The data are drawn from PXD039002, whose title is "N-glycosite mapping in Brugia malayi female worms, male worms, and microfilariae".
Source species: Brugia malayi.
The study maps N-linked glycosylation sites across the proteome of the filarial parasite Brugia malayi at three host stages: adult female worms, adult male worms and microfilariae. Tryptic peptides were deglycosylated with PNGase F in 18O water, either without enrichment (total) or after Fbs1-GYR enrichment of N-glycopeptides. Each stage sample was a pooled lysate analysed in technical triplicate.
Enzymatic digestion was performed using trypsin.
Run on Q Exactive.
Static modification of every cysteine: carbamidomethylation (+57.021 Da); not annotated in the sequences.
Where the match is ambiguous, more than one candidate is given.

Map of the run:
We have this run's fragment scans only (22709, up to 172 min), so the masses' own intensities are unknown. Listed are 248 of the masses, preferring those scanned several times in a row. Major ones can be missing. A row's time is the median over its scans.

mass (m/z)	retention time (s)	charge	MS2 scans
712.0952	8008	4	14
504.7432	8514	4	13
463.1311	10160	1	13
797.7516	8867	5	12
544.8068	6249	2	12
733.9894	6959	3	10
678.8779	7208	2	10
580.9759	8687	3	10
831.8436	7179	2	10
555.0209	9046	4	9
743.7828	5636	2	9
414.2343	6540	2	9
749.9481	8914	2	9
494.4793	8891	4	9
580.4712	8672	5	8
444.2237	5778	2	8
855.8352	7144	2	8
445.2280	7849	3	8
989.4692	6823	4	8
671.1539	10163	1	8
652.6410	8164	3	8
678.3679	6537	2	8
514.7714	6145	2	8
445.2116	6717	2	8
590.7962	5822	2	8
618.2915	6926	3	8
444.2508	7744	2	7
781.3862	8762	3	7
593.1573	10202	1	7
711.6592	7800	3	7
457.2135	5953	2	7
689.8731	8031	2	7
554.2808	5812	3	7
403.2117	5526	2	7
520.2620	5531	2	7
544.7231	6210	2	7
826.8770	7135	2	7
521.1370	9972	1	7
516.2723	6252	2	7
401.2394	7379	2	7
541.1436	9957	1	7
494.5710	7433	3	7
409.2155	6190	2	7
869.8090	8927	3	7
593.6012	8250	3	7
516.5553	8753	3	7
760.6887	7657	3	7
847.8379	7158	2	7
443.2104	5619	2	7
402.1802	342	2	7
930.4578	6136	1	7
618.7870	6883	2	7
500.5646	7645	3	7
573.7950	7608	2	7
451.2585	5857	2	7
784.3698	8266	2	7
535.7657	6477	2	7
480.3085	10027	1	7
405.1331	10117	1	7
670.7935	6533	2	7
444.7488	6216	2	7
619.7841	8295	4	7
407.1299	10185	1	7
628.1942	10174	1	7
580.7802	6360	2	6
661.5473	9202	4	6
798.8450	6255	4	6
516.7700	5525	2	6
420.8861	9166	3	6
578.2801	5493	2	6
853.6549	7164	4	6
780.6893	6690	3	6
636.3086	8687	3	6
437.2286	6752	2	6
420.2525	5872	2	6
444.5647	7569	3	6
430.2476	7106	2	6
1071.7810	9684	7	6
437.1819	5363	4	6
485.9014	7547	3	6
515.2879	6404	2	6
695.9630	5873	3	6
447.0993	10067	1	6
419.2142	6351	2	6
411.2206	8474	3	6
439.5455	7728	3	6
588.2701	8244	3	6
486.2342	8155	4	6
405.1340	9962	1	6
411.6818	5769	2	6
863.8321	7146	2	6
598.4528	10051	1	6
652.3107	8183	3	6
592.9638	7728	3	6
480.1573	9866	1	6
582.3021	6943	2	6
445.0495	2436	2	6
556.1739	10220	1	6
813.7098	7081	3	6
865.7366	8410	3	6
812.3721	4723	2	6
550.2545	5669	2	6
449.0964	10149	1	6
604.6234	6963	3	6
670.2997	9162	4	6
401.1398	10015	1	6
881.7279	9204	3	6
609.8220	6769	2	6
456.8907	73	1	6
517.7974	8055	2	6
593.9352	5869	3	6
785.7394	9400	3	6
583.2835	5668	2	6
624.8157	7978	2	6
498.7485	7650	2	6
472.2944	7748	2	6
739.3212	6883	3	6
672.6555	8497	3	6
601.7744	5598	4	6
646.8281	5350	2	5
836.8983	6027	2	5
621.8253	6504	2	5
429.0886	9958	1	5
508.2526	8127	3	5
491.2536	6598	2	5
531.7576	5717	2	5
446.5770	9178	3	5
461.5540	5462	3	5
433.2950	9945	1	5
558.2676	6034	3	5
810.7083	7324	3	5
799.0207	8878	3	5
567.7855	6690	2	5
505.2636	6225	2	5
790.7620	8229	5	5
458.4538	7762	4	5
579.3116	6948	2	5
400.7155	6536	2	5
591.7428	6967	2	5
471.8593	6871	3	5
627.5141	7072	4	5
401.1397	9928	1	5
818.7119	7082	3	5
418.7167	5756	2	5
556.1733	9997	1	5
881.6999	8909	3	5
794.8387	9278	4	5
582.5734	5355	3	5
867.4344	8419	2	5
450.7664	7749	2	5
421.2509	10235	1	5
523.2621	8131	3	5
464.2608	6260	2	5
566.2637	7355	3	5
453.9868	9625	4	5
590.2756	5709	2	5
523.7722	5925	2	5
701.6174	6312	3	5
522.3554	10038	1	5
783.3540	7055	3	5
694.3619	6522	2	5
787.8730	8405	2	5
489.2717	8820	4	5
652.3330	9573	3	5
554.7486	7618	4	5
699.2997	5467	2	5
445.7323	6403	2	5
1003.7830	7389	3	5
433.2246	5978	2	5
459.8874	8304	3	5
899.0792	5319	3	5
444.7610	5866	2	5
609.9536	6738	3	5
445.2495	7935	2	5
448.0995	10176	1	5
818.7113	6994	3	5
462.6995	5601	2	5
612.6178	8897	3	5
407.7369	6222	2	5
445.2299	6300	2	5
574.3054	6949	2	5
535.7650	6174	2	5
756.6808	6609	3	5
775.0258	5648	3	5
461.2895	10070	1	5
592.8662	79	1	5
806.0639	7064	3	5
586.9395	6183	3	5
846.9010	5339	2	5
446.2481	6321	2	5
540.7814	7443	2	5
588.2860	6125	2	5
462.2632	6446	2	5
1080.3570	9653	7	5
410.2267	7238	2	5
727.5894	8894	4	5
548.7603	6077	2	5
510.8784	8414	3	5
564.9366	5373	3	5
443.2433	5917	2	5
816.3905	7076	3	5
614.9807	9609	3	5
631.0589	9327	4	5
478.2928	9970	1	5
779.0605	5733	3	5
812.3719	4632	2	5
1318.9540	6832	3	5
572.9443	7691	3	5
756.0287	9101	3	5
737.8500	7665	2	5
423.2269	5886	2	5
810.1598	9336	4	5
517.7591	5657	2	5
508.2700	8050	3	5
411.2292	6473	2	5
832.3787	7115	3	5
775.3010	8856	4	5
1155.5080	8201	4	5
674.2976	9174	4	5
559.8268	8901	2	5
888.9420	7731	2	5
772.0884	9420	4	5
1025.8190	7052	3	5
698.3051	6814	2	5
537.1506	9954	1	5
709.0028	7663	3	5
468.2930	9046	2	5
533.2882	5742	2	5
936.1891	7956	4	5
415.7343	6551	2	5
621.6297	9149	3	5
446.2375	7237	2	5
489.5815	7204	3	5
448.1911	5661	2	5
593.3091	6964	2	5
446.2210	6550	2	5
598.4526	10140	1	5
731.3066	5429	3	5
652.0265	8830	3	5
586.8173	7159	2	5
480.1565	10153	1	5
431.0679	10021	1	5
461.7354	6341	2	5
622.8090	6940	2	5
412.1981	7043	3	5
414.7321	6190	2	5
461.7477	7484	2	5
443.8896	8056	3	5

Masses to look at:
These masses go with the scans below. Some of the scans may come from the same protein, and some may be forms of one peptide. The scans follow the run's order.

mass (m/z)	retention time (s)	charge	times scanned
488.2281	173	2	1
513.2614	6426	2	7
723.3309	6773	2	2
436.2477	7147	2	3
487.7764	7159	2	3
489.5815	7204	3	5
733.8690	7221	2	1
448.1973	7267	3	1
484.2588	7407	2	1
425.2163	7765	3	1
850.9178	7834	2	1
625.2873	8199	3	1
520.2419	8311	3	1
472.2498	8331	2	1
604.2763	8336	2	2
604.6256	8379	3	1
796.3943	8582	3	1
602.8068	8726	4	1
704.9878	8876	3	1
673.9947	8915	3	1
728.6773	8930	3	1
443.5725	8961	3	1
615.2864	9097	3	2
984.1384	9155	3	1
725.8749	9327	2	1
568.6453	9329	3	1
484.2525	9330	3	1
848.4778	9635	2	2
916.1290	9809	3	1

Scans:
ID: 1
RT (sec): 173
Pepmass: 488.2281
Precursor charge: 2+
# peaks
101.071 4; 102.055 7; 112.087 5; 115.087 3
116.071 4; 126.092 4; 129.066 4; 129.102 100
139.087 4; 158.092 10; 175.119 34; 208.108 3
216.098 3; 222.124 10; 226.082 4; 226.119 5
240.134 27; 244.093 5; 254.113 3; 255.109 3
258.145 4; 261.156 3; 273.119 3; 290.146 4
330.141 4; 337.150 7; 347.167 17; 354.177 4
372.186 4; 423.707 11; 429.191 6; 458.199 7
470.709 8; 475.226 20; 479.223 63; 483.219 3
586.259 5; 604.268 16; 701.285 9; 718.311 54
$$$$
Ranked matches:
1. EKNEQGDR 99%
Protein: Cyanate hydratase (Bm10909, A0A0J9Y2G5)
Matched peaks: 101.071 imm. Q; 102.055 a1; 112.087 imm. R-NH3; 158.092 y1-NH3; 175.119 y1; 216.098 int(NE-CO); 226.082 int(NE-H2O); 240.134 b2-H2O; 244.093 int(NE); 258.145 b2; 273.119 y2-NH3; 290.146 y2; 330.141 y3-NH3; 347.167 y3; 354.177 b3-H2O; 372.186 b3; 423.707 y7 2+; 458.199 y4-NH3; 475.226 y4; 479.223 p-H2O 2+; 483.219 b4-H2O; 586.259 y5-H2O; 604.268 y5; 701.285 y6-NH3; 718.311 y6

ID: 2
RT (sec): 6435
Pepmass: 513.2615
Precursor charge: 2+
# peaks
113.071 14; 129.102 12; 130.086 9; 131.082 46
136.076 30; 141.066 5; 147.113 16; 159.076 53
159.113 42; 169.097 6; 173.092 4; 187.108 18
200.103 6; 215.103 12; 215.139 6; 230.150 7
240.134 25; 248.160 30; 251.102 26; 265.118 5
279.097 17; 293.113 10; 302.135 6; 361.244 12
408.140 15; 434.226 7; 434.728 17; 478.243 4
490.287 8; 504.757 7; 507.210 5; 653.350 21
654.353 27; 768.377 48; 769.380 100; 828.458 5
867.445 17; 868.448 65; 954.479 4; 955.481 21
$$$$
Ranked matches:
1. ASVDYEITK 99%
Protein: L-lactate dehydrogenase (Bma-ldh-1, A0A0I9N7Y1)
Matched peaks: 129.102 y1-H2O; 130.086 y1-NH3; 131.082 a2; 136.076 imm. Y; 141.066 b2-H2O; 147.113 y1; 159.076 b2; 159.113 int(SV-CO); 169.097 int(SV-H2O); 187.108 int(SV); 215.103 int(VD); 215.139 int(IT); 230.150 a3; 240.134 b3-H2O; 248.160 y2; 251.102 int(DY-CO); 265.118 int(YE-CO); 279.097 int(DY); 293.113 int(YE); 302.135 int(SVD); 361.244 y3; 408.140 int(DYE); 434.226 y7 2+; 490.287 y4; 507.210 int(VDYE); 653.350 y5; 768.377 y6; 867.445 y7; 954.479 y8

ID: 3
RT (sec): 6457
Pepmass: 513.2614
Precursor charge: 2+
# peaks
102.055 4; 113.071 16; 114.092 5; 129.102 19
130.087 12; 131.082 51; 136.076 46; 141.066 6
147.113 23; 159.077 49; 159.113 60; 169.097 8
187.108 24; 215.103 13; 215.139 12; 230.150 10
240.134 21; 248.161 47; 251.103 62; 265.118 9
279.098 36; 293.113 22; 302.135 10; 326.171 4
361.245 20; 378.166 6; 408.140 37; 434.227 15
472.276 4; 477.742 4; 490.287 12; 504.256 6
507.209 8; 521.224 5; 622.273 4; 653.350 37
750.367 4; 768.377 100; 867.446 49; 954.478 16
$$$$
The same precursor as scan 2 and at about the same time. The peaks in common include scan 2's y2, y3, y4, y5, y6, y7, y7 2+ and y8.
Ranked matches:
1. ASVDYEITK 99%
Protein: L-lactate dehydrogenase (Bma-ldh-1, A0A0I9N7Y1)
Matched peaks: 102.055 imm. E; 129.102 y1-H2O; 130.087 y1-NH3; 131.082 a2; 136.076 imm. Y; 141.066 b2-H2O; 147.113 y1; 159.077 b2; 159.113 int(SV-CO); 169.097 int(SV-H2O); 187.108 int(SV); 215.103 int(VD); 215.139 int(IT); 230.150 a3; 240.134 b3-H2O; 248.161 y2; 251.103 int(DY-CO); 265.118 int(YE-CO); 279.098 int(DY); 293.113 int(YE); 302.135 int(SVD); 361.245 y3; 378.166 int(VDY); 408.140 int(DYE); 434.227 y7 2+; 472.276 y4-H2O; 477.742 y8 2+; 490.287 y4; 504.256 p-H2O 2+; 507.209 int(VDYE); 521.224 int(DYEI); 653.350 y5; 750.367 y6-H2O; 768.377 y6; 867.446 y7; 954.478 y8

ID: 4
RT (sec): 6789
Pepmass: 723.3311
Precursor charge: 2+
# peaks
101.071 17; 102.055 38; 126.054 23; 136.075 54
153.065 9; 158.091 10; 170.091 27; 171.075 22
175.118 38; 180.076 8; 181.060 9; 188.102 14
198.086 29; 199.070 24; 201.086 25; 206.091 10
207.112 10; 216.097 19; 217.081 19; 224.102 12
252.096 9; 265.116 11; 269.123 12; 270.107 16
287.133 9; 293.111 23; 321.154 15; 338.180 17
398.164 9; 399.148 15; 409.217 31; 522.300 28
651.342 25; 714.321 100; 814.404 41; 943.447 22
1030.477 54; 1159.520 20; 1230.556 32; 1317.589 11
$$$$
Ranked matches:
1. QSAESEYEIAYR 99%
Protein: BMA-IFB-1, isoform b (bma-ifb-1, A0A0J9XVJ6)
Matched peaks: 101.071 a1; 102.055 imm. E; 136.075 imm. Y; 158.091 y1-NH3; 175.118 y1; 188.102 a2; 198.086 b2-H2O; 199.070 b2-NH3; 201.086 int(AE); 216.097 b2; 217.081 int(ES); 265.116 int(EY-CO); 269.123 b3-H2O; 270.107 b3-NH3; 287.133 b3; 293.111 int(EY); 321.154 y2-NH3; 338.180 y2; 398.164 b4-H2O; 399.148 b4-NH3; 409.217 y3; 522.300 y4; 651.342 y5; 714.321 p-H2O 2+; 814.404 y6; 943.447 y7; 1030.477 y8; 1159.520 y9; 1230.556 y10; 1317.589 y11

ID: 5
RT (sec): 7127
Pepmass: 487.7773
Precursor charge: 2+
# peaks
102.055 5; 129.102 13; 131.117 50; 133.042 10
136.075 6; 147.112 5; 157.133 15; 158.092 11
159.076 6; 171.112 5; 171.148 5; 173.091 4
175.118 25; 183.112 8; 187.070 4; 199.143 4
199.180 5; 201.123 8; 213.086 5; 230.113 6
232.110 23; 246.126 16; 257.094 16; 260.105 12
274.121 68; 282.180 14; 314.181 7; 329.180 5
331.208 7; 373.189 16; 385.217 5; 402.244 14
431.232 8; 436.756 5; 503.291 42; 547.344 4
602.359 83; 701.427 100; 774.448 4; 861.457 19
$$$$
Ranked matches:
1. LCVVTAGVR 99%
Protein: L-lactate dehydrogenase (Bma-ldh-1, A0A0I9N7Y1)
Matched peaks: 133.042 imm. C(cam); 158.092 y1-NH3; 171.148 int(VV-CO); 173.091 int(TA); 175.118 y1; 183.112 int(VT-H2O); 199.143 int(VV); 201.123 int(VT); 230.113 int(TAG); 232.110 int(CV-CO); 246.126 a2; 260.105 int(CV); 274.121 b2; 314.181 y3-NH3; 329.180 int(VTAG); 331.208 y3; 373.189 b3; 385.217 y4-NH3; 402.244 y4; 431.232 y8 2+; 503.291 y5; 602.359 y6; 701.427 y7; 861.457 y8

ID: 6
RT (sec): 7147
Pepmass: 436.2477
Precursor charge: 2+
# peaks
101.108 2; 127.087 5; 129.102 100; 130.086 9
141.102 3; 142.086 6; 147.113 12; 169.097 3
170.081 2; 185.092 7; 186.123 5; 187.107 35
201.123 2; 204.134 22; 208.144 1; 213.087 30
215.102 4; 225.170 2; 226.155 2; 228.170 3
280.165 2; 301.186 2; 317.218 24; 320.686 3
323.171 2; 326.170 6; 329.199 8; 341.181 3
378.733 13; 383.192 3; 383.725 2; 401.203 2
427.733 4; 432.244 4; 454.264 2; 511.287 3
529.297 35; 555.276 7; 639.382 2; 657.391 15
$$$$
Ranked matches:
1. DVKPDIGK 99%
Protein: L-lactate dehydrogenase (Bma-ldh-1, A0A0I9N7Y1)
Matched peaks: 101.108 imm. K; 129.102 y1-H2O; 130.086 y1-NH3; 147.113 y1; 185.092 int(PD-CO); 186.123 y2-H2O; 187.107 a2; 204.134 y2; 213.087 int(PD); 215.102 b2; 226.155 int(KP); 228.170 int(VK); 317.218 y3; 320.686 y6-NH3 2+; 326.170 b3-NH3; 329.199 y6 2+; 341.181 int(KPD); 378.733 y7 2+; 383.192 int(PDIG); 427.733 p-NH3 2+; 432.244 y4; 454.264 int(KPDI); 511.287 y5-H2O; 529.297 y5; 555.276 b5; 639.382 y6-H2O; 657.391 y6

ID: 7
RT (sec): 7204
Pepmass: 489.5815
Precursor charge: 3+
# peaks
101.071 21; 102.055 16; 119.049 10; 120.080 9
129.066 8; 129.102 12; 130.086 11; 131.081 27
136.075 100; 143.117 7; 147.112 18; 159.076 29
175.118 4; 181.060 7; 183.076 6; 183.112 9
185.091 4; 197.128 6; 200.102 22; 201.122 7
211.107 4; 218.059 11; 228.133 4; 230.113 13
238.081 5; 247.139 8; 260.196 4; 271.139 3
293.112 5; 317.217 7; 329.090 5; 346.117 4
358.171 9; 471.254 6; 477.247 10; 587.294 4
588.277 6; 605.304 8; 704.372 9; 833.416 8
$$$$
Ranked matches:
1. SAAQLYEVQCGIK 99%
Protein: L-lactate dehydrogenase (Bma-ldh-1, A0A0I9N7Y1)
Matched peaks: 101.071 imm. Q; 102.055 imm. E; 129.102 y1-H2O; 130.086 y1-NH3; 131.081 a2; 136.075 imm. Y; 147.112 y1; 159.076 b2; 200.102 int(AQ); 218.059 int(CG); 228.133 int(VQ); 230.113 b3; 260.196 y2; 271.139 int(AAQ); 293.112 int(YE); 317.217 y3; 346.117 int(QCG); 358.171 b4; 471.254 b5; 477.247 y4; 588.277 y5-NH3; 605.304 y5; 704.372 y6; 833.416 y7

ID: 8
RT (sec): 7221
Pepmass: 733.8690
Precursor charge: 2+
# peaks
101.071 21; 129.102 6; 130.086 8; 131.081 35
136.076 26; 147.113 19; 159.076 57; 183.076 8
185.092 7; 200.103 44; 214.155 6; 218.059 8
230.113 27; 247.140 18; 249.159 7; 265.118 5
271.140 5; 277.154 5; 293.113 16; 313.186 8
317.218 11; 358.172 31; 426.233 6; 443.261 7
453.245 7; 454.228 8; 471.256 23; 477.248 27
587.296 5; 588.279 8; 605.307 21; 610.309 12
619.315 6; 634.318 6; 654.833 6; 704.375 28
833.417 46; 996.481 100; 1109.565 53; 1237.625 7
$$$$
Same neutral mass as scan 7, in a different charge state and at about the same time. Shared peaks include scan 7's b4, b5, y1, y3, y4, y5, y6 and y7.
Ranked matches:
1. SAAQLYEVQCGIK 99%
Protein: L-lactate dehydrogenase (Bma-ldh-1, A0A0I9N7Y1)
Matched peaks: 101.071 imm. Q; 129.102 y1-H2O; 130.086 y1-NH3; 131.081 a2; 136.076 imm. Y; 147.113 y1; 159.076 b2; 200.103 int(AQ); 218.059 int(CG); 230.113 b3; 249.159 int(LY-CO); 265.118 int(YE-CO); 271.140 int(AAQ); 277.154 int(LY); 293.113 int(YE); 313.186 int(AQL); 317.218 y3; 358.172 b4; 443.261 a5; 453.245 b5-H2O; 454.228 b5-NH3; 471.256 b5; 477.248 y4; 588.279 y5-NH3; 605.307 y5; 610.309 y10-H2O 2+; 619.315 y10 2+; 634.318 b6; 654.833 y11 2+; 704.375 y6; 833.417 y7; 996.481 y8; 1109.565 y9; 1237.625 y10

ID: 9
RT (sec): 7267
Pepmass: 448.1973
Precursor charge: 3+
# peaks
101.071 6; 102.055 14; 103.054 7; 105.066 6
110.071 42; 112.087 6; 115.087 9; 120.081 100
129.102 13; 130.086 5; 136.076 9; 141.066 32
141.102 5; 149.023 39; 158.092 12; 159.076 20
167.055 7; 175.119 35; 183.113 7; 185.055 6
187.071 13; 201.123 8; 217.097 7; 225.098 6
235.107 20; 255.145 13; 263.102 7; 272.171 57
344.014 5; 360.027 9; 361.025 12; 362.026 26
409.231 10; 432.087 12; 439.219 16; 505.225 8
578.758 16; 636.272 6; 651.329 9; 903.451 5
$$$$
Ranked matches:
1. ADFDNENQHPR 99%
Protein: Integrin beta (bma-pat-3, A0A0K0JT35)
Matched peaks: 101.071 imm. Q; 102.055 imm. E; 110.071 imm. H; 112.087 imm. R-NH3; 120.081 imm. F; 158.092 y1-NH3; 159.076 a2; 175.119 y1; 187.071 b2; 235.107 int(DF-CO); 255.145 y2-NH3; 263.102 int(DF); 272.171 y2; 409.231 y3; 505.225 y8 2+; 578.758 y9 2+; 636.272 y10 2+; 651.329 y5

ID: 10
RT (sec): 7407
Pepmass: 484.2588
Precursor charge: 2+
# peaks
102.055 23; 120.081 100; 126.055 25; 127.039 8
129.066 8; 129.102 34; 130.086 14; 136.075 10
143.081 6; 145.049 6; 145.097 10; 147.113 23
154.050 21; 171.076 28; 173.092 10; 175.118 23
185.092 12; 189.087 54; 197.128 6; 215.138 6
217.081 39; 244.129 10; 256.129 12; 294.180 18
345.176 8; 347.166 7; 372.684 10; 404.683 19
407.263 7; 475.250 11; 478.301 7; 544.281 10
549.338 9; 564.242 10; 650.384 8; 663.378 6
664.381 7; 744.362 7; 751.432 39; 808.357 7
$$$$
Ranked matches:
1. SETTAALFK 99%
Protein: L-lactate dehydrogenase (Bma-ldh-1, A0A0I9N7Y1)
Matched peaks: 102.055 imm. E; 120.081 imm. F; 129.102 y1-H2O; 130.086 y1-NH3; 143.081 int(AA); 145.097 int(TA-CO); 147.113 y1; 173.092 int(TA); 189.087 a2; 217.081 b2; 244.129 int(TAA); 294.180 y2; 345.176 int(TTAA); 407.263 y3; 475.250 p-H2O 2+; 478.301 y4; 549.338 y5; 650.384 y6; 751.432 y7

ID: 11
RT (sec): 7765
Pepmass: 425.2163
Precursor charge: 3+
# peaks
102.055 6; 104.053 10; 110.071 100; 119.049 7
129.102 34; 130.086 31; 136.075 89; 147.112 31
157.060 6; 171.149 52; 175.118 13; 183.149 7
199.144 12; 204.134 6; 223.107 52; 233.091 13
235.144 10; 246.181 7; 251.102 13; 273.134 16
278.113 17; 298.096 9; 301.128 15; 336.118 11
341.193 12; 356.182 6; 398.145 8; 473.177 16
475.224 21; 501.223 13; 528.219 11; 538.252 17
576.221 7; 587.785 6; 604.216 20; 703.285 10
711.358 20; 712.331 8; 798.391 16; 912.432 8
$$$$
Ranked matches:
1. VVYNSPICHGK 99%
Protein: Integrin beta (bma-pat-3, A0A0K0JT35)
Matched peaks: 110.071 imm. H; 129.102 y1-H2O; 130.086 y1-NH3; 136.075 imm. Y; 147.112 y1; 171.149 a2; 199.144 b2; 204.134 y2; 278.113 int(YN); 298.096 int(CH); 341.193 y3; 356.182 y6 2+; 501.223 y4; 538.252 y9 2+; 587.785 y10 2+; 711.358 y6; 798.391 y7; 912.432 y8

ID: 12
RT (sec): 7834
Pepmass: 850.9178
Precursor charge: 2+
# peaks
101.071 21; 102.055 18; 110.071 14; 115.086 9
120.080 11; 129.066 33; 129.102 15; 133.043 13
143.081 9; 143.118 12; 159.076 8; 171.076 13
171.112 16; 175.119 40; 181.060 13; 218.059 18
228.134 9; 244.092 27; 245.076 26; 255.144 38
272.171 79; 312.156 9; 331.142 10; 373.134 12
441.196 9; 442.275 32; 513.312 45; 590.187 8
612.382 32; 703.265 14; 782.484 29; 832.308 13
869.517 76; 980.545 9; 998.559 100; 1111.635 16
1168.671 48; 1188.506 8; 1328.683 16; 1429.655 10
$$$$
Ranked matches:
1. GADECGIESGIVAGIPR 99%
Protein: BMA-CPR-6 (bma-cpr-6, A0A0K0J5M5)
Matched peaks: 101.071 a2; 102.055 imm. E; 129.066 b2; 133.043 imm. C(cam); 143.118 int(GI-CO); 171.112 int(GI); 175.119 y1; 218.059 int(CG); 228.134 int(VAG); 244.092 b3; 245.076 int(DE); 255.144 y2-NH3; 272.171 y2; 331.142 int(CGI); 373.134 b4; 442.275 y4; 513.312 y5; 590.187 b6; 612.382 y6; 703.265 b7; 782.484 y8; 832.308 b8; 869.517 y9; 980.545 y10-H2O; 998.559 y10; 1111.635 y11; 1168.671 y12; 1188.506 b12; 1328.683 y13; 1429.655 b15

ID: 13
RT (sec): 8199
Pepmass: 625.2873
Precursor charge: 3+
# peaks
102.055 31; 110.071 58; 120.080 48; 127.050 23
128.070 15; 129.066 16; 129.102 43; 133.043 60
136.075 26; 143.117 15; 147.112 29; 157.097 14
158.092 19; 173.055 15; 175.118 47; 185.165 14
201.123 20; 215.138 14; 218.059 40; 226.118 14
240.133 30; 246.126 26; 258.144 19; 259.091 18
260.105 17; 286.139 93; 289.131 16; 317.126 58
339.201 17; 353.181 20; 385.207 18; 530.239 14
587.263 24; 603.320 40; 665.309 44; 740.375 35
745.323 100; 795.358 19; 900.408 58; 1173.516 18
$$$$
Ranked matches:
1. GDLVCGVCICHGTNVGR 99%
Protein: Integrin beta (bma-pat-3, A0A0K0JT35)
Matched peaks: 110.071 imm. H; 129.102 int(GV-CO); 133.043 imm. C(cam); 157.097 int(GV); 158.092 y1-NH3; 173.055 b2; 175.118 y1; 218.059 int(CG); 258.144 a3; 260.105 int(VC); 286.139 b3; 317.126 int(VCG); 385.207 b4; 530.239 y14 3+; 587.263 y10 2+; 603.320 y6; 665.309 y12 2+; 740.375 y7; 745.323 y13 2+; 900.408 y8; 1173.516 y10

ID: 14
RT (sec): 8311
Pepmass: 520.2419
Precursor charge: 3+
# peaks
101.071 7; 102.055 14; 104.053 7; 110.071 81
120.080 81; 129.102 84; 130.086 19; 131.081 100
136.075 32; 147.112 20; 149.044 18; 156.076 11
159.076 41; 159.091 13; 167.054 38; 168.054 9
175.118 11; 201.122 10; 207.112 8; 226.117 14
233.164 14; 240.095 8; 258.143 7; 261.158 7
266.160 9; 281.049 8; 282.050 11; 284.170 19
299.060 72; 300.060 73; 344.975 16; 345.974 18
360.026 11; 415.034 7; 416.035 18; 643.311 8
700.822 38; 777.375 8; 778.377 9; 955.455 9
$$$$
Ranked matches:
1. SADSDKWQEEVHK 90%
Protein: L-lactate dehydrogenase (Bma-ldh-1, A0A0I9N7Y1)
Matched peaks: 101.071 imm. Q; 102.055 imm. E; 110.071 imm. H; 129.102 y1-H2O; 130.086 y1-NH3; 131.081 a2; 147.112 y1; 159.076 b2; 159.091 imm. W; 266.160 y2-H2O; 284.170 y2; 643.311 y10 2+; 700.822 y11 2+; 955.455 y7

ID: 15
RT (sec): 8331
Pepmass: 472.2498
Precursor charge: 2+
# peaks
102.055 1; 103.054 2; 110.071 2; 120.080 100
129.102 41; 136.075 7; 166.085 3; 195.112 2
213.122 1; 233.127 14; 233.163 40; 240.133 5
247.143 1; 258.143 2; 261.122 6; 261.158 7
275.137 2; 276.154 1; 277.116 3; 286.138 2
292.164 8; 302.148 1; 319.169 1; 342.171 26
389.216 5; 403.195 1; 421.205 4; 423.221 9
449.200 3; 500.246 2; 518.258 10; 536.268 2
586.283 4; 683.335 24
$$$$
Ranked matches:
1. FLPYKEF 90%
Protein: Cyanate hydratase (Bm10909, A0A0J9Y2G5)
Matched peaks: 102.055 imm. E; 120.080 imm. F; 136.075 imm. Y; 166.085 y1; 233.127 int(PY-CO); 233.163 a2; 240.133 int(KE-H2O); 258.143 int(KE); 261.122 int(PY); 261.158 b2; 277.116 y2-H2O; 292.164 int(YK); 342.171 y5 2+; 389.216 int(PYK); 403.195 int(YKE-H2O); 421.205 int(YKE); 423.221 y3; 518.258 int(PYKE); 586.283 y4; 683.335 y5

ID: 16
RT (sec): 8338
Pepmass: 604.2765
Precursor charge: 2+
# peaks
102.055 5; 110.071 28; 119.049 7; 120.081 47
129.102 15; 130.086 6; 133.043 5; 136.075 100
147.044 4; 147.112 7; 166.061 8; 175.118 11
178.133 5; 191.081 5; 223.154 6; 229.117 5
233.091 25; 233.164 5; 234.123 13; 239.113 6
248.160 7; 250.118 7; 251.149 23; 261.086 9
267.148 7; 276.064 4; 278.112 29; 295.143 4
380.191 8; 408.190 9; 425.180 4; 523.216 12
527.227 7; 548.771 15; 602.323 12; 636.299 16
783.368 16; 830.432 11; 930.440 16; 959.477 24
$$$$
Ranked matches:
1. YNFFLDCTK 99%
Protein: T-complex protein 1 subunit eta (Bm1_22985, A0A8L7SQF4)
Matched peaks: 120.081 imm. F; 129.102 y1-H2O; 130.086 y1-NH3; 133.043 imm. C(cam); 136.075 imm. Y; 147.112 y1; 229.117 int(LD); 248.160 y2; 250.118 a2; 261.086 b2-NH3; 267.148 int(FF-CO); 276.064 int(DC); 278.112 b2; 295.143 int(FF); 408.190 y3; 425.180 b3; 523.216 y4; 636.299 y5; 783.368 y6; 930.440 y7

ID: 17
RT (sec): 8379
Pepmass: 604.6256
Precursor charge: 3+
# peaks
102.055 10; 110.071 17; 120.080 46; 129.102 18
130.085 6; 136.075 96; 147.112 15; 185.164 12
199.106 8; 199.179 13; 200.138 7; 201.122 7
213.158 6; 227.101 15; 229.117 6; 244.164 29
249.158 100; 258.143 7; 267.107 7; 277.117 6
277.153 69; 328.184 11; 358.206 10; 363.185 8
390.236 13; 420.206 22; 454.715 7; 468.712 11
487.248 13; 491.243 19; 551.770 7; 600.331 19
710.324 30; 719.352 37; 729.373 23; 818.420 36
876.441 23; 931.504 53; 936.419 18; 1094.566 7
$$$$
Ranked matches:
1. LIEHGCPEFEIENPK 99%
Protein: Integrin beta (bma-pat-3, A0A0K0JT35)
Matched peaks: 102.055 imm. E; 110.071 imm. H; 120.080 imm. F; 129.102 y1-H2O; 130.085 y1-NH3; 147.112 y1; 199.179 a2; 244.164 y2; 358.206 y3; 468.712 b8 2+; 487.248 y4; 551.770 y9 2+; 600.331 y5; 710.324 b6; 729.373 y6; 876.441 y7; 936.419 b8

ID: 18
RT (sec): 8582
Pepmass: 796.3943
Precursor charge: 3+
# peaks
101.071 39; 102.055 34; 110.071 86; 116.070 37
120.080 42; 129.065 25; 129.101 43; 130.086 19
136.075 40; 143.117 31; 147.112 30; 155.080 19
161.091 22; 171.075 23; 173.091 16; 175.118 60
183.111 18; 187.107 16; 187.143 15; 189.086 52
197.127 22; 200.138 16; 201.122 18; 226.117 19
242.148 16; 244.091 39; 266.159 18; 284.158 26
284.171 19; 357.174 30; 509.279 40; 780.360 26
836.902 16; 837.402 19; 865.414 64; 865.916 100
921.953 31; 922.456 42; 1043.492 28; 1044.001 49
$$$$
Ranked matches:
1. STLDQIGITANCNLEFTPQHK 90%
Protein: BMA-UNC-112 (bma-unc-112, A0A0K0J7L2)
Matched peaks: 101.071 imm. Q; 102.055 imm. E; 110.071 imm. H; 120.080 imm. F; 129.101 y1-H2O; 130.086 y1-NH3; 147.112 y1; 155.080 int(TA-H2O); 161.091 a2; 171.075 b2-H2O; 173.091 int(TA); 189.086 b2; 226.117 int(PQ); 242.148 int(QI); 244.091 int(DQ); 266.159 y2-H2O; 284.158 b3-H2O; 284.171 y2; 357.174 int(LDQ); 509.279 y4; 780.360 y13 2+; 836.902 y14 2+; 837.402 y14 2+ 13C; 865.414 y15 2+; 865.916 y15 2+ 13C; 921.953 y16 2+; 922.456 y16 2+ 13C; 1043.492 y18 2+; 1044.001 y18 2+ 13C

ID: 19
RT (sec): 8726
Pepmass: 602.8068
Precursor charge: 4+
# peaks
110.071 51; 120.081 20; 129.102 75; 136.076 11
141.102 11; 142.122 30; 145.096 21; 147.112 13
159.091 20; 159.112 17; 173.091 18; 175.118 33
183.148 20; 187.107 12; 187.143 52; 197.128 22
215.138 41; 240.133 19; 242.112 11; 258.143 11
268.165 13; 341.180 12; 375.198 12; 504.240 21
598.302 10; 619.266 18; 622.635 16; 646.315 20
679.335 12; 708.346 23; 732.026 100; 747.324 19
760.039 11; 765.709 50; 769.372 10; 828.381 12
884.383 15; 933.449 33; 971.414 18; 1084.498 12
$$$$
Ranked matches:
1. ITASVAPLKQEADLSHQDEAER 99%
Protein: BMA-NRFL-1 (bma-nrfl-1, A0A0J9XTG2)
Matched peaks: 110.071 imm. H; 145.096 int(TA-CO); 159.112 int(SV-CO); 173.091 int(TA); 175.118 y1; 187.107 int(SV); 187.143 a2; 197.128 b2-H2O; 215.138 b2; 240.133 int(ASV-H2O); 258.143 int(ASV); 268.165 b3-H2O; 375.198 y3; 504.240 y4; 598.302 p-H2O 4+; 619.266 y5; 622.635 y16 3+; 646.315 y17 3+; 679.335 y18 3+; 708.346 y19 3+; 732.026 y20 3+; 747.324 y6; 765.709 y21 3+; 828.381 y14 2+; 884.383 y7; 933.449 y16 2+; 971.414 y8; 1084.498 y9

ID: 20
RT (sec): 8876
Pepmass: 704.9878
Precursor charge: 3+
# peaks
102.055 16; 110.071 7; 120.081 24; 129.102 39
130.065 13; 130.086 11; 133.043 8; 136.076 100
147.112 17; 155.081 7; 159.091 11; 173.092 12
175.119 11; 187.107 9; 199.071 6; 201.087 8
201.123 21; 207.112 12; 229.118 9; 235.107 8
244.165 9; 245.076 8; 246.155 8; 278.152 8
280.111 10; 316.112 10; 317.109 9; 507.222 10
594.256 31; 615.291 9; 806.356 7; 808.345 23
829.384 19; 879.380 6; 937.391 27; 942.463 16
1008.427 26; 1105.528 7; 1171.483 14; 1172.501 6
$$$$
Ranked matches:
1. GDKWAGVDIYAEDVSDNMK 99%
Protein: T-complex protein 1 subunit eta (Bm1_22985, A0A8L7SQF4)
Matched peaks: 102.055 imm. E; 129.102 y1-H2O; 130.086 y1-NH3; 136.076 imm. Y; 147.112 y1; 159.091 imm. W; 173.092 int(AE-CO); 187.107 int(VS); 201.087 int(AE); 201.123 int(DI-CO); 207.112 int(YA-CO); 229.118 int(DI); 235.107 int(YA); 245.076 int(ED); 278.152 y2; 316.112 int(AED); 317.109 int(SDN); 507.222 y4; 594.256 y5; 615.291 b6; 808.345 y7; 829.384 b8; 937.391 y8; 942.463 b9; 1008.427 y9; 1105.528 b10; 1171.483 y10

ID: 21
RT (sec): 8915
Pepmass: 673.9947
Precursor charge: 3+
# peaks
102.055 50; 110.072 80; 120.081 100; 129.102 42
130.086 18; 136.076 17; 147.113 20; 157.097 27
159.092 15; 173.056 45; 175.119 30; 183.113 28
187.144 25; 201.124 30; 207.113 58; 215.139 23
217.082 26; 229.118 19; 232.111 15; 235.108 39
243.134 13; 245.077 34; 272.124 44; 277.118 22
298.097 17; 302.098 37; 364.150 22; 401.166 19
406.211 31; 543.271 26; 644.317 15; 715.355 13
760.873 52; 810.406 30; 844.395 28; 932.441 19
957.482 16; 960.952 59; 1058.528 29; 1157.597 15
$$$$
Ranked matches:
1. VGDEVSFEVTLEATHCVK 99%
Protein: Integrin beta (bma-pat-3, A0A0K0JT35)
Matched peaks: 102.055 imm. E; 110.072 imm. H; 120.081 imm. F; 129.102 a2; 130.086 y1-NH3; 147.113 y1; 157.097 b2; 173.056 int(GD); 183.113 int(VT-H2O); 187.144 int(TL-CO); 201.124 int(VT); 207.113 int(SF-CO); 215.139 int(TL); 217.082 int(DE-CO); 229.118 int(EV); 235.108 int(SF); 243.134 int(LE); 245.077 int(DE); 272.124 b3; 277.118 int(FE); 298.097 int(HC); 302.098 int(GDE); 364.150 int(SFE); 401.166 b4; 406.211 y3; 543.271 y4; 644.317 y5; 715.355 y6; 760.873 y13 2+; 810.406 y14 2+; 844.395 y7; 932.441 y16 2+; 957.482 y8; 960.952 y17 2+; 1058.528 y9; 1157.597 y10

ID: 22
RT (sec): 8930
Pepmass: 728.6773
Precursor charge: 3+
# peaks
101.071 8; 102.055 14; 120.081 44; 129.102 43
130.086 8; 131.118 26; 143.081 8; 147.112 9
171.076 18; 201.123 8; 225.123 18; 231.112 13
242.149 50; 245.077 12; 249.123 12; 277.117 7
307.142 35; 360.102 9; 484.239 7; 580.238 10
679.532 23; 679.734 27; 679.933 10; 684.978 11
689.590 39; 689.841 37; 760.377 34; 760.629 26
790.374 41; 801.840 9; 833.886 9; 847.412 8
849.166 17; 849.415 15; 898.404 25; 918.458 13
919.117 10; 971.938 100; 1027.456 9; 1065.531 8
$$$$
Ranked matches:
1. IQFEDEDIEFKPLSADCK 99%
Protein: BMA-UNC-112 (bma-unc-112, A0A0K0J7L2)
Matched peaks: 101.071 imm. Q; 102.055 imm. E; 120.081 imm. F; 129.102 y1-H2O; 130.086 y1-NH3; 147.112 y1; 201.123 int(LS); 225.123 b2-NH3; 242.149 b2; 245.077 int(ED); 249.123 int(FE-CO); 277.117 int(FE); 307.142 y2; 360.102 int(DED); 484.239 int(PLSAD); 580.238 y5; 790.374 y7; 833.886 y14 2+; 898.404 y15 2+; 971.938 y16 2+; 1027.456 y17-NH3 2+; 1065.531 y9

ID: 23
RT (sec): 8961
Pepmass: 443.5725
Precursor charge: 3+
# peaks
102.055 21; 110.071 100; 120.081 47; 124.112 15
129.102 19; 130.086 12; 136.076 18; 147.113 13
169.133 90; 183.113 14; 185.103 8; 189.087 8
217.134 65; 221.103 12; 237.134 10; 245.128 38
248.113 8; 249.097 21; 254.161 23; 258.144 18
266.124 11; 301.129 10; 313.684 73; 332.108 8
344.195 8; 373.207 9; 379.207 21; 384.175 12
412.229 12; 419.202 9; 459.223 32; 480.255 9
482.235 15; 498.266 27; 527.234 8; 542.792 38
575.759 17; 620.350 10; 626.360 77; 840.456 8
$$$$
Ranked matches:
1. LMPFVDPRPEK 99%
Protein: Integrin beta (bma-pat-3, A0A0K0JT35)
Matched peaks: 102.055 imm. E; 120.081 imm. F; 129.102 y1-H2O; 130.086 y1-NH3; 147.113 y1; 217.134 a2; 245.128 b2; 254.161 int(PR); 258.144 y2-H2O; 313.684 y5 2+; 344.195 int(PFV); 373.207 y3; 459.223 int(PFVD); 480.255 int(PRPE); 542.792 y9 2+; 626.360 y5; 840.456 y7

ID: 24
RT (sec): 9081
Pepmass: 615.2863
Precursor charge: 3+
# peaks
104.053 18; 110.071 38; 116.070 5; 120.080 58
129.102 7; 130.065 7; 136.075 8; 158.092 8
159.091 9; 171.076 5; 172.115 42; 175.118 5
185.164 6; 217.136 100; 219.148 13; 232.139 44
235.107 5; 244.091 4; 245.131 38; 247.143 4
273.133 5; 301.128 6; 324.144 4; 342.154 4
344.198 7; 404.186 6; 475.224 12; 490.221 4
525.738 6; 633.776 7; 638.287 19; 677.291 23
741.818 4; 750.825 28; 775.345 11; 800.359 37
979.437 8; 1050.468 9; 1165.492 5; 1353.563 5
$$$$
Ranked matches:
1. MIVFSTDAGFHYAGDGR 99%
Protein: Integrin beta (bma-pat-3, A0A0K0JT35)
Matched peaks: 104.053 imm. M; 110.071 imm. H; 120.080 imm. F; 136.075 imm. Y; 158.092 y1-NH3; 175.118 y1; 217.136 a2; 219.148 int(VF-CO); 232.139 y2; 235.107 int(FS); 244.091 int(DAG); 245.131 b2; 247.143 int(VF); 273.133 int(HY-CO); 301.128 int(HY); 342.154 int(GFH); 344.198 b3; 404.186 y4; 475.224 y5; 490.221 y9 2+; 525.738 y10 2+; 633.776 y12 2+; 638.287 y6; 677.291 y13 2+; 741.818 y14-H2O 2+; 750.825 y14 2+; 775.345 y7; 800.359 y15 2+; 979.437 y9; 1050.468 y10; 1165.492 y11; 1353.563 y13

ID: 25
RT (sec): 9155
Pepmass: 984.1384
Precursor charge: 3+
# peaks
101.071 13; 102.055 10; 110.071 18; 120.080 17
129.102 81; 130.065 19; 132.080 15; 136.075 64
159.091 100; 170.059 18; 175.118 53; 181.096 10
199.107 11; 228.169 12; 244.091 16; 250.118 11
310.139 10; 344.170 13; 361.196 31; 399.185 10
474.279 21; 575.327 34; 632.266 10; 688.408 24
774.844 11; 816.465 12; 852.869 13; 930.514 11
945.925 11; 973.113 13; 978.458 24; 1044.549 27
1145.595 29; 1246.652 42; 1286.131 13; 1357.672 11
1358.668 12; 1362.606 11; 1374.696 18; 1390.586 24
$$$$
Ranked matches:
1. VKPTEAGGEDENYWQTTNNQLTLWR 98%
Protein: Gelsolin-like domain-containing protein (Bma-gsnl-1, A0A4E9EWZ6)
Matched peaks: 101.071 imm. Q; 102.055 imm. E; 136.075 imm. Y; 159.091 imm. W; 175.118 y1; 181.096 int(PT-H2O); 199.107 int(PT); 228.169 b2; 244.091 int(EN); 344.170 y2-NH3; 361.196 y2; 399.185 int(PTEA); 474.279 y3; 575.327 y4; 688.408 y5; 816.465 y6; 852.869 b15 2+; 930.514 y7; 978.458 p-NH3 3+; 1044.549 y8; 1145.595 y9; 1246.652 y10; 1357.672 y11-NH3; 1358.668 y11-NH3 13C; 1362.606 a13; 1374.696 y11; 1390.586 b13

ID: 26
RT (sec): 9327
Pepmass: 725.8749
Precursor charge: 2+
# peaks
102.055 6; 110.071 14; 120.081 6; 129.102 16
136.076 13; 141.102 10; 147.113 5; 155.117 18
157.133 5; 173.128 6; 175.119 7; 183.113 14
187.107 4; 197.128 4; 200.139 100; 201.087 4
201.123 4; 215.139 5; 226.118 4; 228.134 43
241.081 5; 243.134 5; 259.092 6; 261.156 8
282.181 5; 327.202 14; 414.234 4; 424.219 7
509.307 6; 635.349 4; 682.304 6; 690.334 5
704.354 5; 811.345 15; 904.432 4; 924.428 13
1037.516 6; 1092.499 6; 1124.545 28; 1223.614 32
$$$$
Ranked matches:
1. NIVSLIEEEYNK 99%
Protein: Integrin beta (bma-pat-3, A0A0K0JT35)
Matched peaks: 102.055 imm. E; 129.102 y1-H2O; 136.076 imm. Y; 147.113 y1; 173.128 int(SL-CO); 183.113 int(SL-H2O); 187.107 int(VS); 200.139 a2; 201.123 int(SL); 215.139 int(IE-CO); 228.134 b2; 241.081 int(EE-H2O); 243.134 int(IE); 259.092 int(EE); 261.156 y2; 327.202 b3; 414.234 b4; 424.219 y3; 509.307 b5-H2O; 682.304 y5; 811.345 y6; 924.428 y7; 1037.516 y8; 1124.545 y9; 1223.614 y10

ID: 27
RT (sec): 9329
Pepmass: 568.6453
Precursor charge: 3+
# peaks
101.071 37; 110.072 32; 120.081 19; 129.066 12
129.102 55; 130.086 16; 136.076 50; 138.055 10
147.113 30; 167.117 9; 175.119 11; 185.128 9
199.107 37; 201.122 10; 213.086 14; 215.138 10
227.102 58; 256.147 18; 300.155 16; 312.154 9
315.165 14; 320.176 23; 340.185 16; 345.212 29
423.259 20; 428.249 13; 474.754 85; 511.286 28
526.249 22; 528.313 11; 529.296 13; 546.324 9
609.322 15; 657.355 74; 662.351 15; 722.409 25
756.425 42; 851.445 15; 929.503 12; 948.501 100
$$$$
Ranked matches:
1. KADLTQVPELADYLK 99%
Protein: BMA-UNC-112 (bma-unc-112, A0A0K0J7L2)
Matched peaks: 101.071 imm. Q; 129.102 y1-H2O; 130.086 y1-NH3; 136.076 imm. Y; 147.113 y1; 185.128 int(LA); 199.107 int(PE-CO); 215.138 int(LT); 227.102 int(PE); 256.147 b5-H2O 2+; 300.155 int(ADL); 315.165 b3; 320.176 b6-H2O 2+; 340.185 int(PEL); 423.259 y3; 428.249 b4; 474.754 y8 2+; 511.286 b5-H2O; 526.249 int(PELAD); 529.296 b5; 609.322 y5; 657.355 b6; 722.409 y6; 756.425 b7; 851.445 y7; 948.501 y8

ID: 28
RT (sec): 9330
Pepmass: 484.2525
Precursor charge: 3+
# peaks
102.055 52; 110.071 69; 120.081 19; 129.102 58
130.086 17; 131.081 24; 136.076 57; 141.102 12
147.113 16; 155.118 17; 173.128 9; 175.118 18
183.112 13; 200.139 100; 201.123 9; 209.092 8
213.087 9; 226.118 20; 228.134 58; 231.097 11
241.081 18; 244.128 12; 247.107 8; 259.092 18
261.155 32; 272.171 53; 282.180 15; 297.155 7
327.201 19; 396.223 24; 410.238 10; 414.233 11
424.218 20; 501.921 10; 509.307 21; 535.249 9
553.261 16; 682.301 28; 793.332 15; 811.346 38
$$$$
The same neutral mass as scan 26, at another charge and at about the same time. Recurring here: that scan's b2, b3, b4, y1, y2, y3, y5 and y6.
Ranked matches:
1. NIVSLIEEEYNK 99%
Protein: Integrin beta (bma-pat-3, A0A0K0JT35)
Matched peaks: 102.055 imm. E; 129.102 y1-H2O; 130.086 y1-NH3; 131.081 y2 2+; 136.076 imm. Y; 147.113 y1; 173.128 int(SL-CO); 183.112 int(SL-H2O); 200.139 a2; 201.123 int(SL); 228.134 b2; 231.097 int(EE-CO); 241.081 int(EE-H2O); 244.128 y2-NH3; 259.092 int(EE); 261.155 y2; 327.201 b3; 396.223 b4-H2O; 414.233 b4; 424.218 y3; 509.307 b5-H2O; 535.249 y4-H2O; 553.261 y4; 682.301 y5; 793.332 y6-H2O; 811.346 y6

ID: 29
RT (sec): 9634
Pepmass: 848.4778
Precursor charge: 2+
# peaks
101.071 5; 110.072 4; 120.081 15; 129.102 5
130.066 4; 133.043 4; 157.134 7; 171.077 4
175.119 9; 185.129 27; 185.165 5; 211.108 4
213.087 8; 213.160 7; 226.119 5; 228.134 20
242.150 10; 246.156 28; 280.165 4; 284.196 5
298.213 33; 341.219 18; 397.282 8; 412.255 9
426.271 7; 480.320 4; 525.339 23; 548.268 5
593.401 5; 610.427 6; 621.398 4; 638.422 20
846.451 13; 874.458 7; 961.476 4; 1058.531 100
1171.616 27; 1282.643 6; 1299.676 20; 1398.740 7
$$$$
Ranked matches:
1. LAIVQLPDLQMIDAR 99%
Protein: BMA-UNC-112 (bma-unc-112, A0A0K0J7L2)
Matched peaks: 101.071 imm. Q; 157.134 a2; 175.119 y1; 185.129 b2; 185.165 int(IV-CO); 213.087 int(PD); 213.160 int(IV); 228.134 int(VQ); 242.150 int(QL); 246.156 y2; 284.196 int(AIV); 298.213 b3; 341.219 int(IVQ); 397.282 b4; 412.255 int(AIVQ); 525.339 b5; 610.427 a6; 621.398 b6-NH3; 638.422 b6; 846.451 y7; 961.476 y8; 1058.531 y9; 1171.616 y10; 1282.643 y11-NH3; 1299.676 y11; 1398.740 y12

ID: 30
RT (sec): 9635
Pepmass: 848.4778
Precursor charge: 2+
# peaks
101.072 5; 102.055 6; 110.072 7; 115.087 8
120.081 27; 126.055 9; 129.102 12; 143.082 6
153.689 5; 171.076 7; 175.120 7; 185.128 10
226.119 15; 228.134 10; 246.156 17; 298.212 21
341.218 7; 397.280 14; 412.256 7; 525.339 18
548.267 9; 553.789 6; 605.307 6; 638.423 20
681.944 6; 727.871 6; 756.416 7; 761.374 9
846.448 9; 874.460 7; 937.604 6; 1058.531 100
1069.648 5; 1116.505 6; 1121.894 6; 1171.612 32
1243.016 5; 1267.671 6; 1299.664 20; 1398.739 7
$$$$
Same precursor as scan 29 and at about the same time. The peaks in common include that scan's b6, y1, y2, y7, y9, y10, y11 and y12.
Ranked matches:
1. LAIVQLPDLQMIDAR 99%
Protein: BMA-UNC-112 (bma-unc-112, A0A0K0J7L2)
Matched peaks: 101.072 imm. Q; 175.120 y1; 185.128 b2; 228.134 int(VQ); 246.156 y2; 298.212 b3; 341.218 int(IVQ); 397.280 b4; 412.256 int(AIVQ); 525.339 b5; 605.307 y5; 638.423 b6; 756.416 y13 2+; 846.448 y7; 1058.531 y9; 1171.612 y10; 1299.664 y11; 1398.739 y12

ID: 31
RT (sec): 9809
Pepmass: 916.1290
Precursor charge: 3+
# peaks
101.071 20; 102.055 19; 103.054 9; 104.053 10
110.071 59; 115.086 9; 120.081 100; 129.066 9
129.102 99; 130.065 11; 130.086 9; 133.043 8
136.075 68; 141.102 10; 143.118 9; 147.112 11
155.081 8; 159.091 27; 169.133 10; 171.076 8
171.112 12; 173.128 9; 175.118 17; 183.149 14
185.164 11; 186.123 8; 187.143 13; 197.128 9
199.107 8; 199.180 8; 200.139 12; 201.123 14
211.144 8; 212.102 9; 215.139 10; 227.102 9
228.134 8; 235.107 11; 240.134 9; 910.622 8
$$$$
Ranked matches: unassigned

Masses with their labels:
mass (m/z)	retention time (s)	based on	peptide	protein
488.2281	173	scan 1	EKNEQGDR	Cyanate hydratase (A0A0J9Y2G5)
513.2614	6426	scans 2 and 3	ASVDYEITK	Bma-ldh-1
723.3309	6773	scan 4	QSAESEYEIAYR	bma-ifb-1
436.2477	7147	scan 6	DVKPDIGK	Bma-ldh-1
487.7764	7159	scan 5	LCVVTAGVR	Bma-ldh-1
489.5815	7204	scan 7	SAAQLYEVQCGIK	Bma-ldh-1
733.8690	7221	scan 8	SAAQLYEVQCGIK	Bma-ldh-1
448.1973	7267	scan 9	ADFDNENQHPR	bma-pat-3
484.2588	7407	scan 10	SETTAALFK	Bma-ldh-1
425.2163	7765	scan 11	VVYNSPICHGK	bma-pat-3
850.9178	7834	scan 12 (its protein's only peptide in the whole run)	GADECGIESGIVAGIPR	bma-cpr-6 (rests on one peptide)
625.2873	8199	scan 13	GDLVCGVCICHGTNVGR	bma-pat-3
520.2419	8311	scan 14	SADSDKWQEEVHK	Bma-ldh-1
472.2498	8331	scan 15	FLPYKEF	Cyanate hydratase (A0A0J9Y2G5)
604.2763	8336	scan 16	YNFFLDCTK	T-complex protein 1 subunit eta (A0A8L7SQF4)
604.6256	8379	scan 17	LIEHGCPEFEIENPK	bma-pat-3
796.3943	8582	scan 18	STLDQIGITANCNLEFTPQHK	bma-unc-112
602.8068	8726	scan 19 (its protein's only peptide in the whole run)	ITASVAPLKQEADLSHQDEAER	bma-nrfl-1 (rests on one peptide)
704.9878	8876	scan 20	GDKWAGVDIYAEDVSDNMK	T-complex protein 1 subunit eta (A0A8L7SQF4)
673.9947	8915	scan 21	VGDEVSFEVTLEATHCVK	bma-pat-3
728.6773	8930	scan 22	IQFEDEDIEFKPLSADCK	bma-unc-112
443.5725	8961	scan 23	LMPFVDPRPEK	bma-pat-3
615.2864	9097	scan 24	MIVFSTDAGFHYAGDGR	bma-pat-3
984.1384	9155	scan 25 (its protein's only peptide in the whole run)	VKPTEAGGEDENYWQTTNNQLTLWR	Bma-gsnl-1 (rests on one peptide)
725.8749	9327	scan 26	NIVSLIEEEYNK	bma-pat-3
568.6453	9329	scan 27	KADLTQVPELADYLK	bma-unc-112
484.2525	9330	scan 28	NIVSLIEEEYNK	bma-pat-3
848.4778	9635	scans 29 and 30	LAIVQLPDLQMIDAR	bma-unc-112
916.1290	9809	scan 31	unknown	-

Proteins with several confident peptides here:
- Scans 1 and 15: 2 peptides of Cyanate hydratase (Bm10909, A0A0J9Y2G5). These scans cover residues 143-150 and 159-165 of its 165 residues.
- Scans 2, 3, 5, 6, 7, 8, 10 and 14: 6 peptides of L-lactate dehydrogenase (Bma-ldh-1, A0A0I9N7Y1). These scans cover residues 20-28, 97-105, 109-117, 231-251 and 338-350 of its 352 residues.
- Scans 9, 11, 13, 17, 21, 23, 24, 26 and 28: 8 peptides of Integrin beta (bma-pat-3, A0A0K0JT35). These scans cover residues 73-83, 90-104, 208-218, 288-304, 384-395, 437-454 and 488-515 of its 820 residues.
- Scans 16 and 20: 2 peptides of T-complex protein 1 subunit eta (Bm1_22985, A0A8L7SQF4). These scans cover residues 356-364 and 469-487 of its 532 residues.
- Scans 18, 22, 27, 29 and 30: 4 peptides of BMA-UNC-112 (bma-unc-112, A0A0K0J7L2). These scans cover residues 74-109, 397-411 and 664-681 of its 717 residues.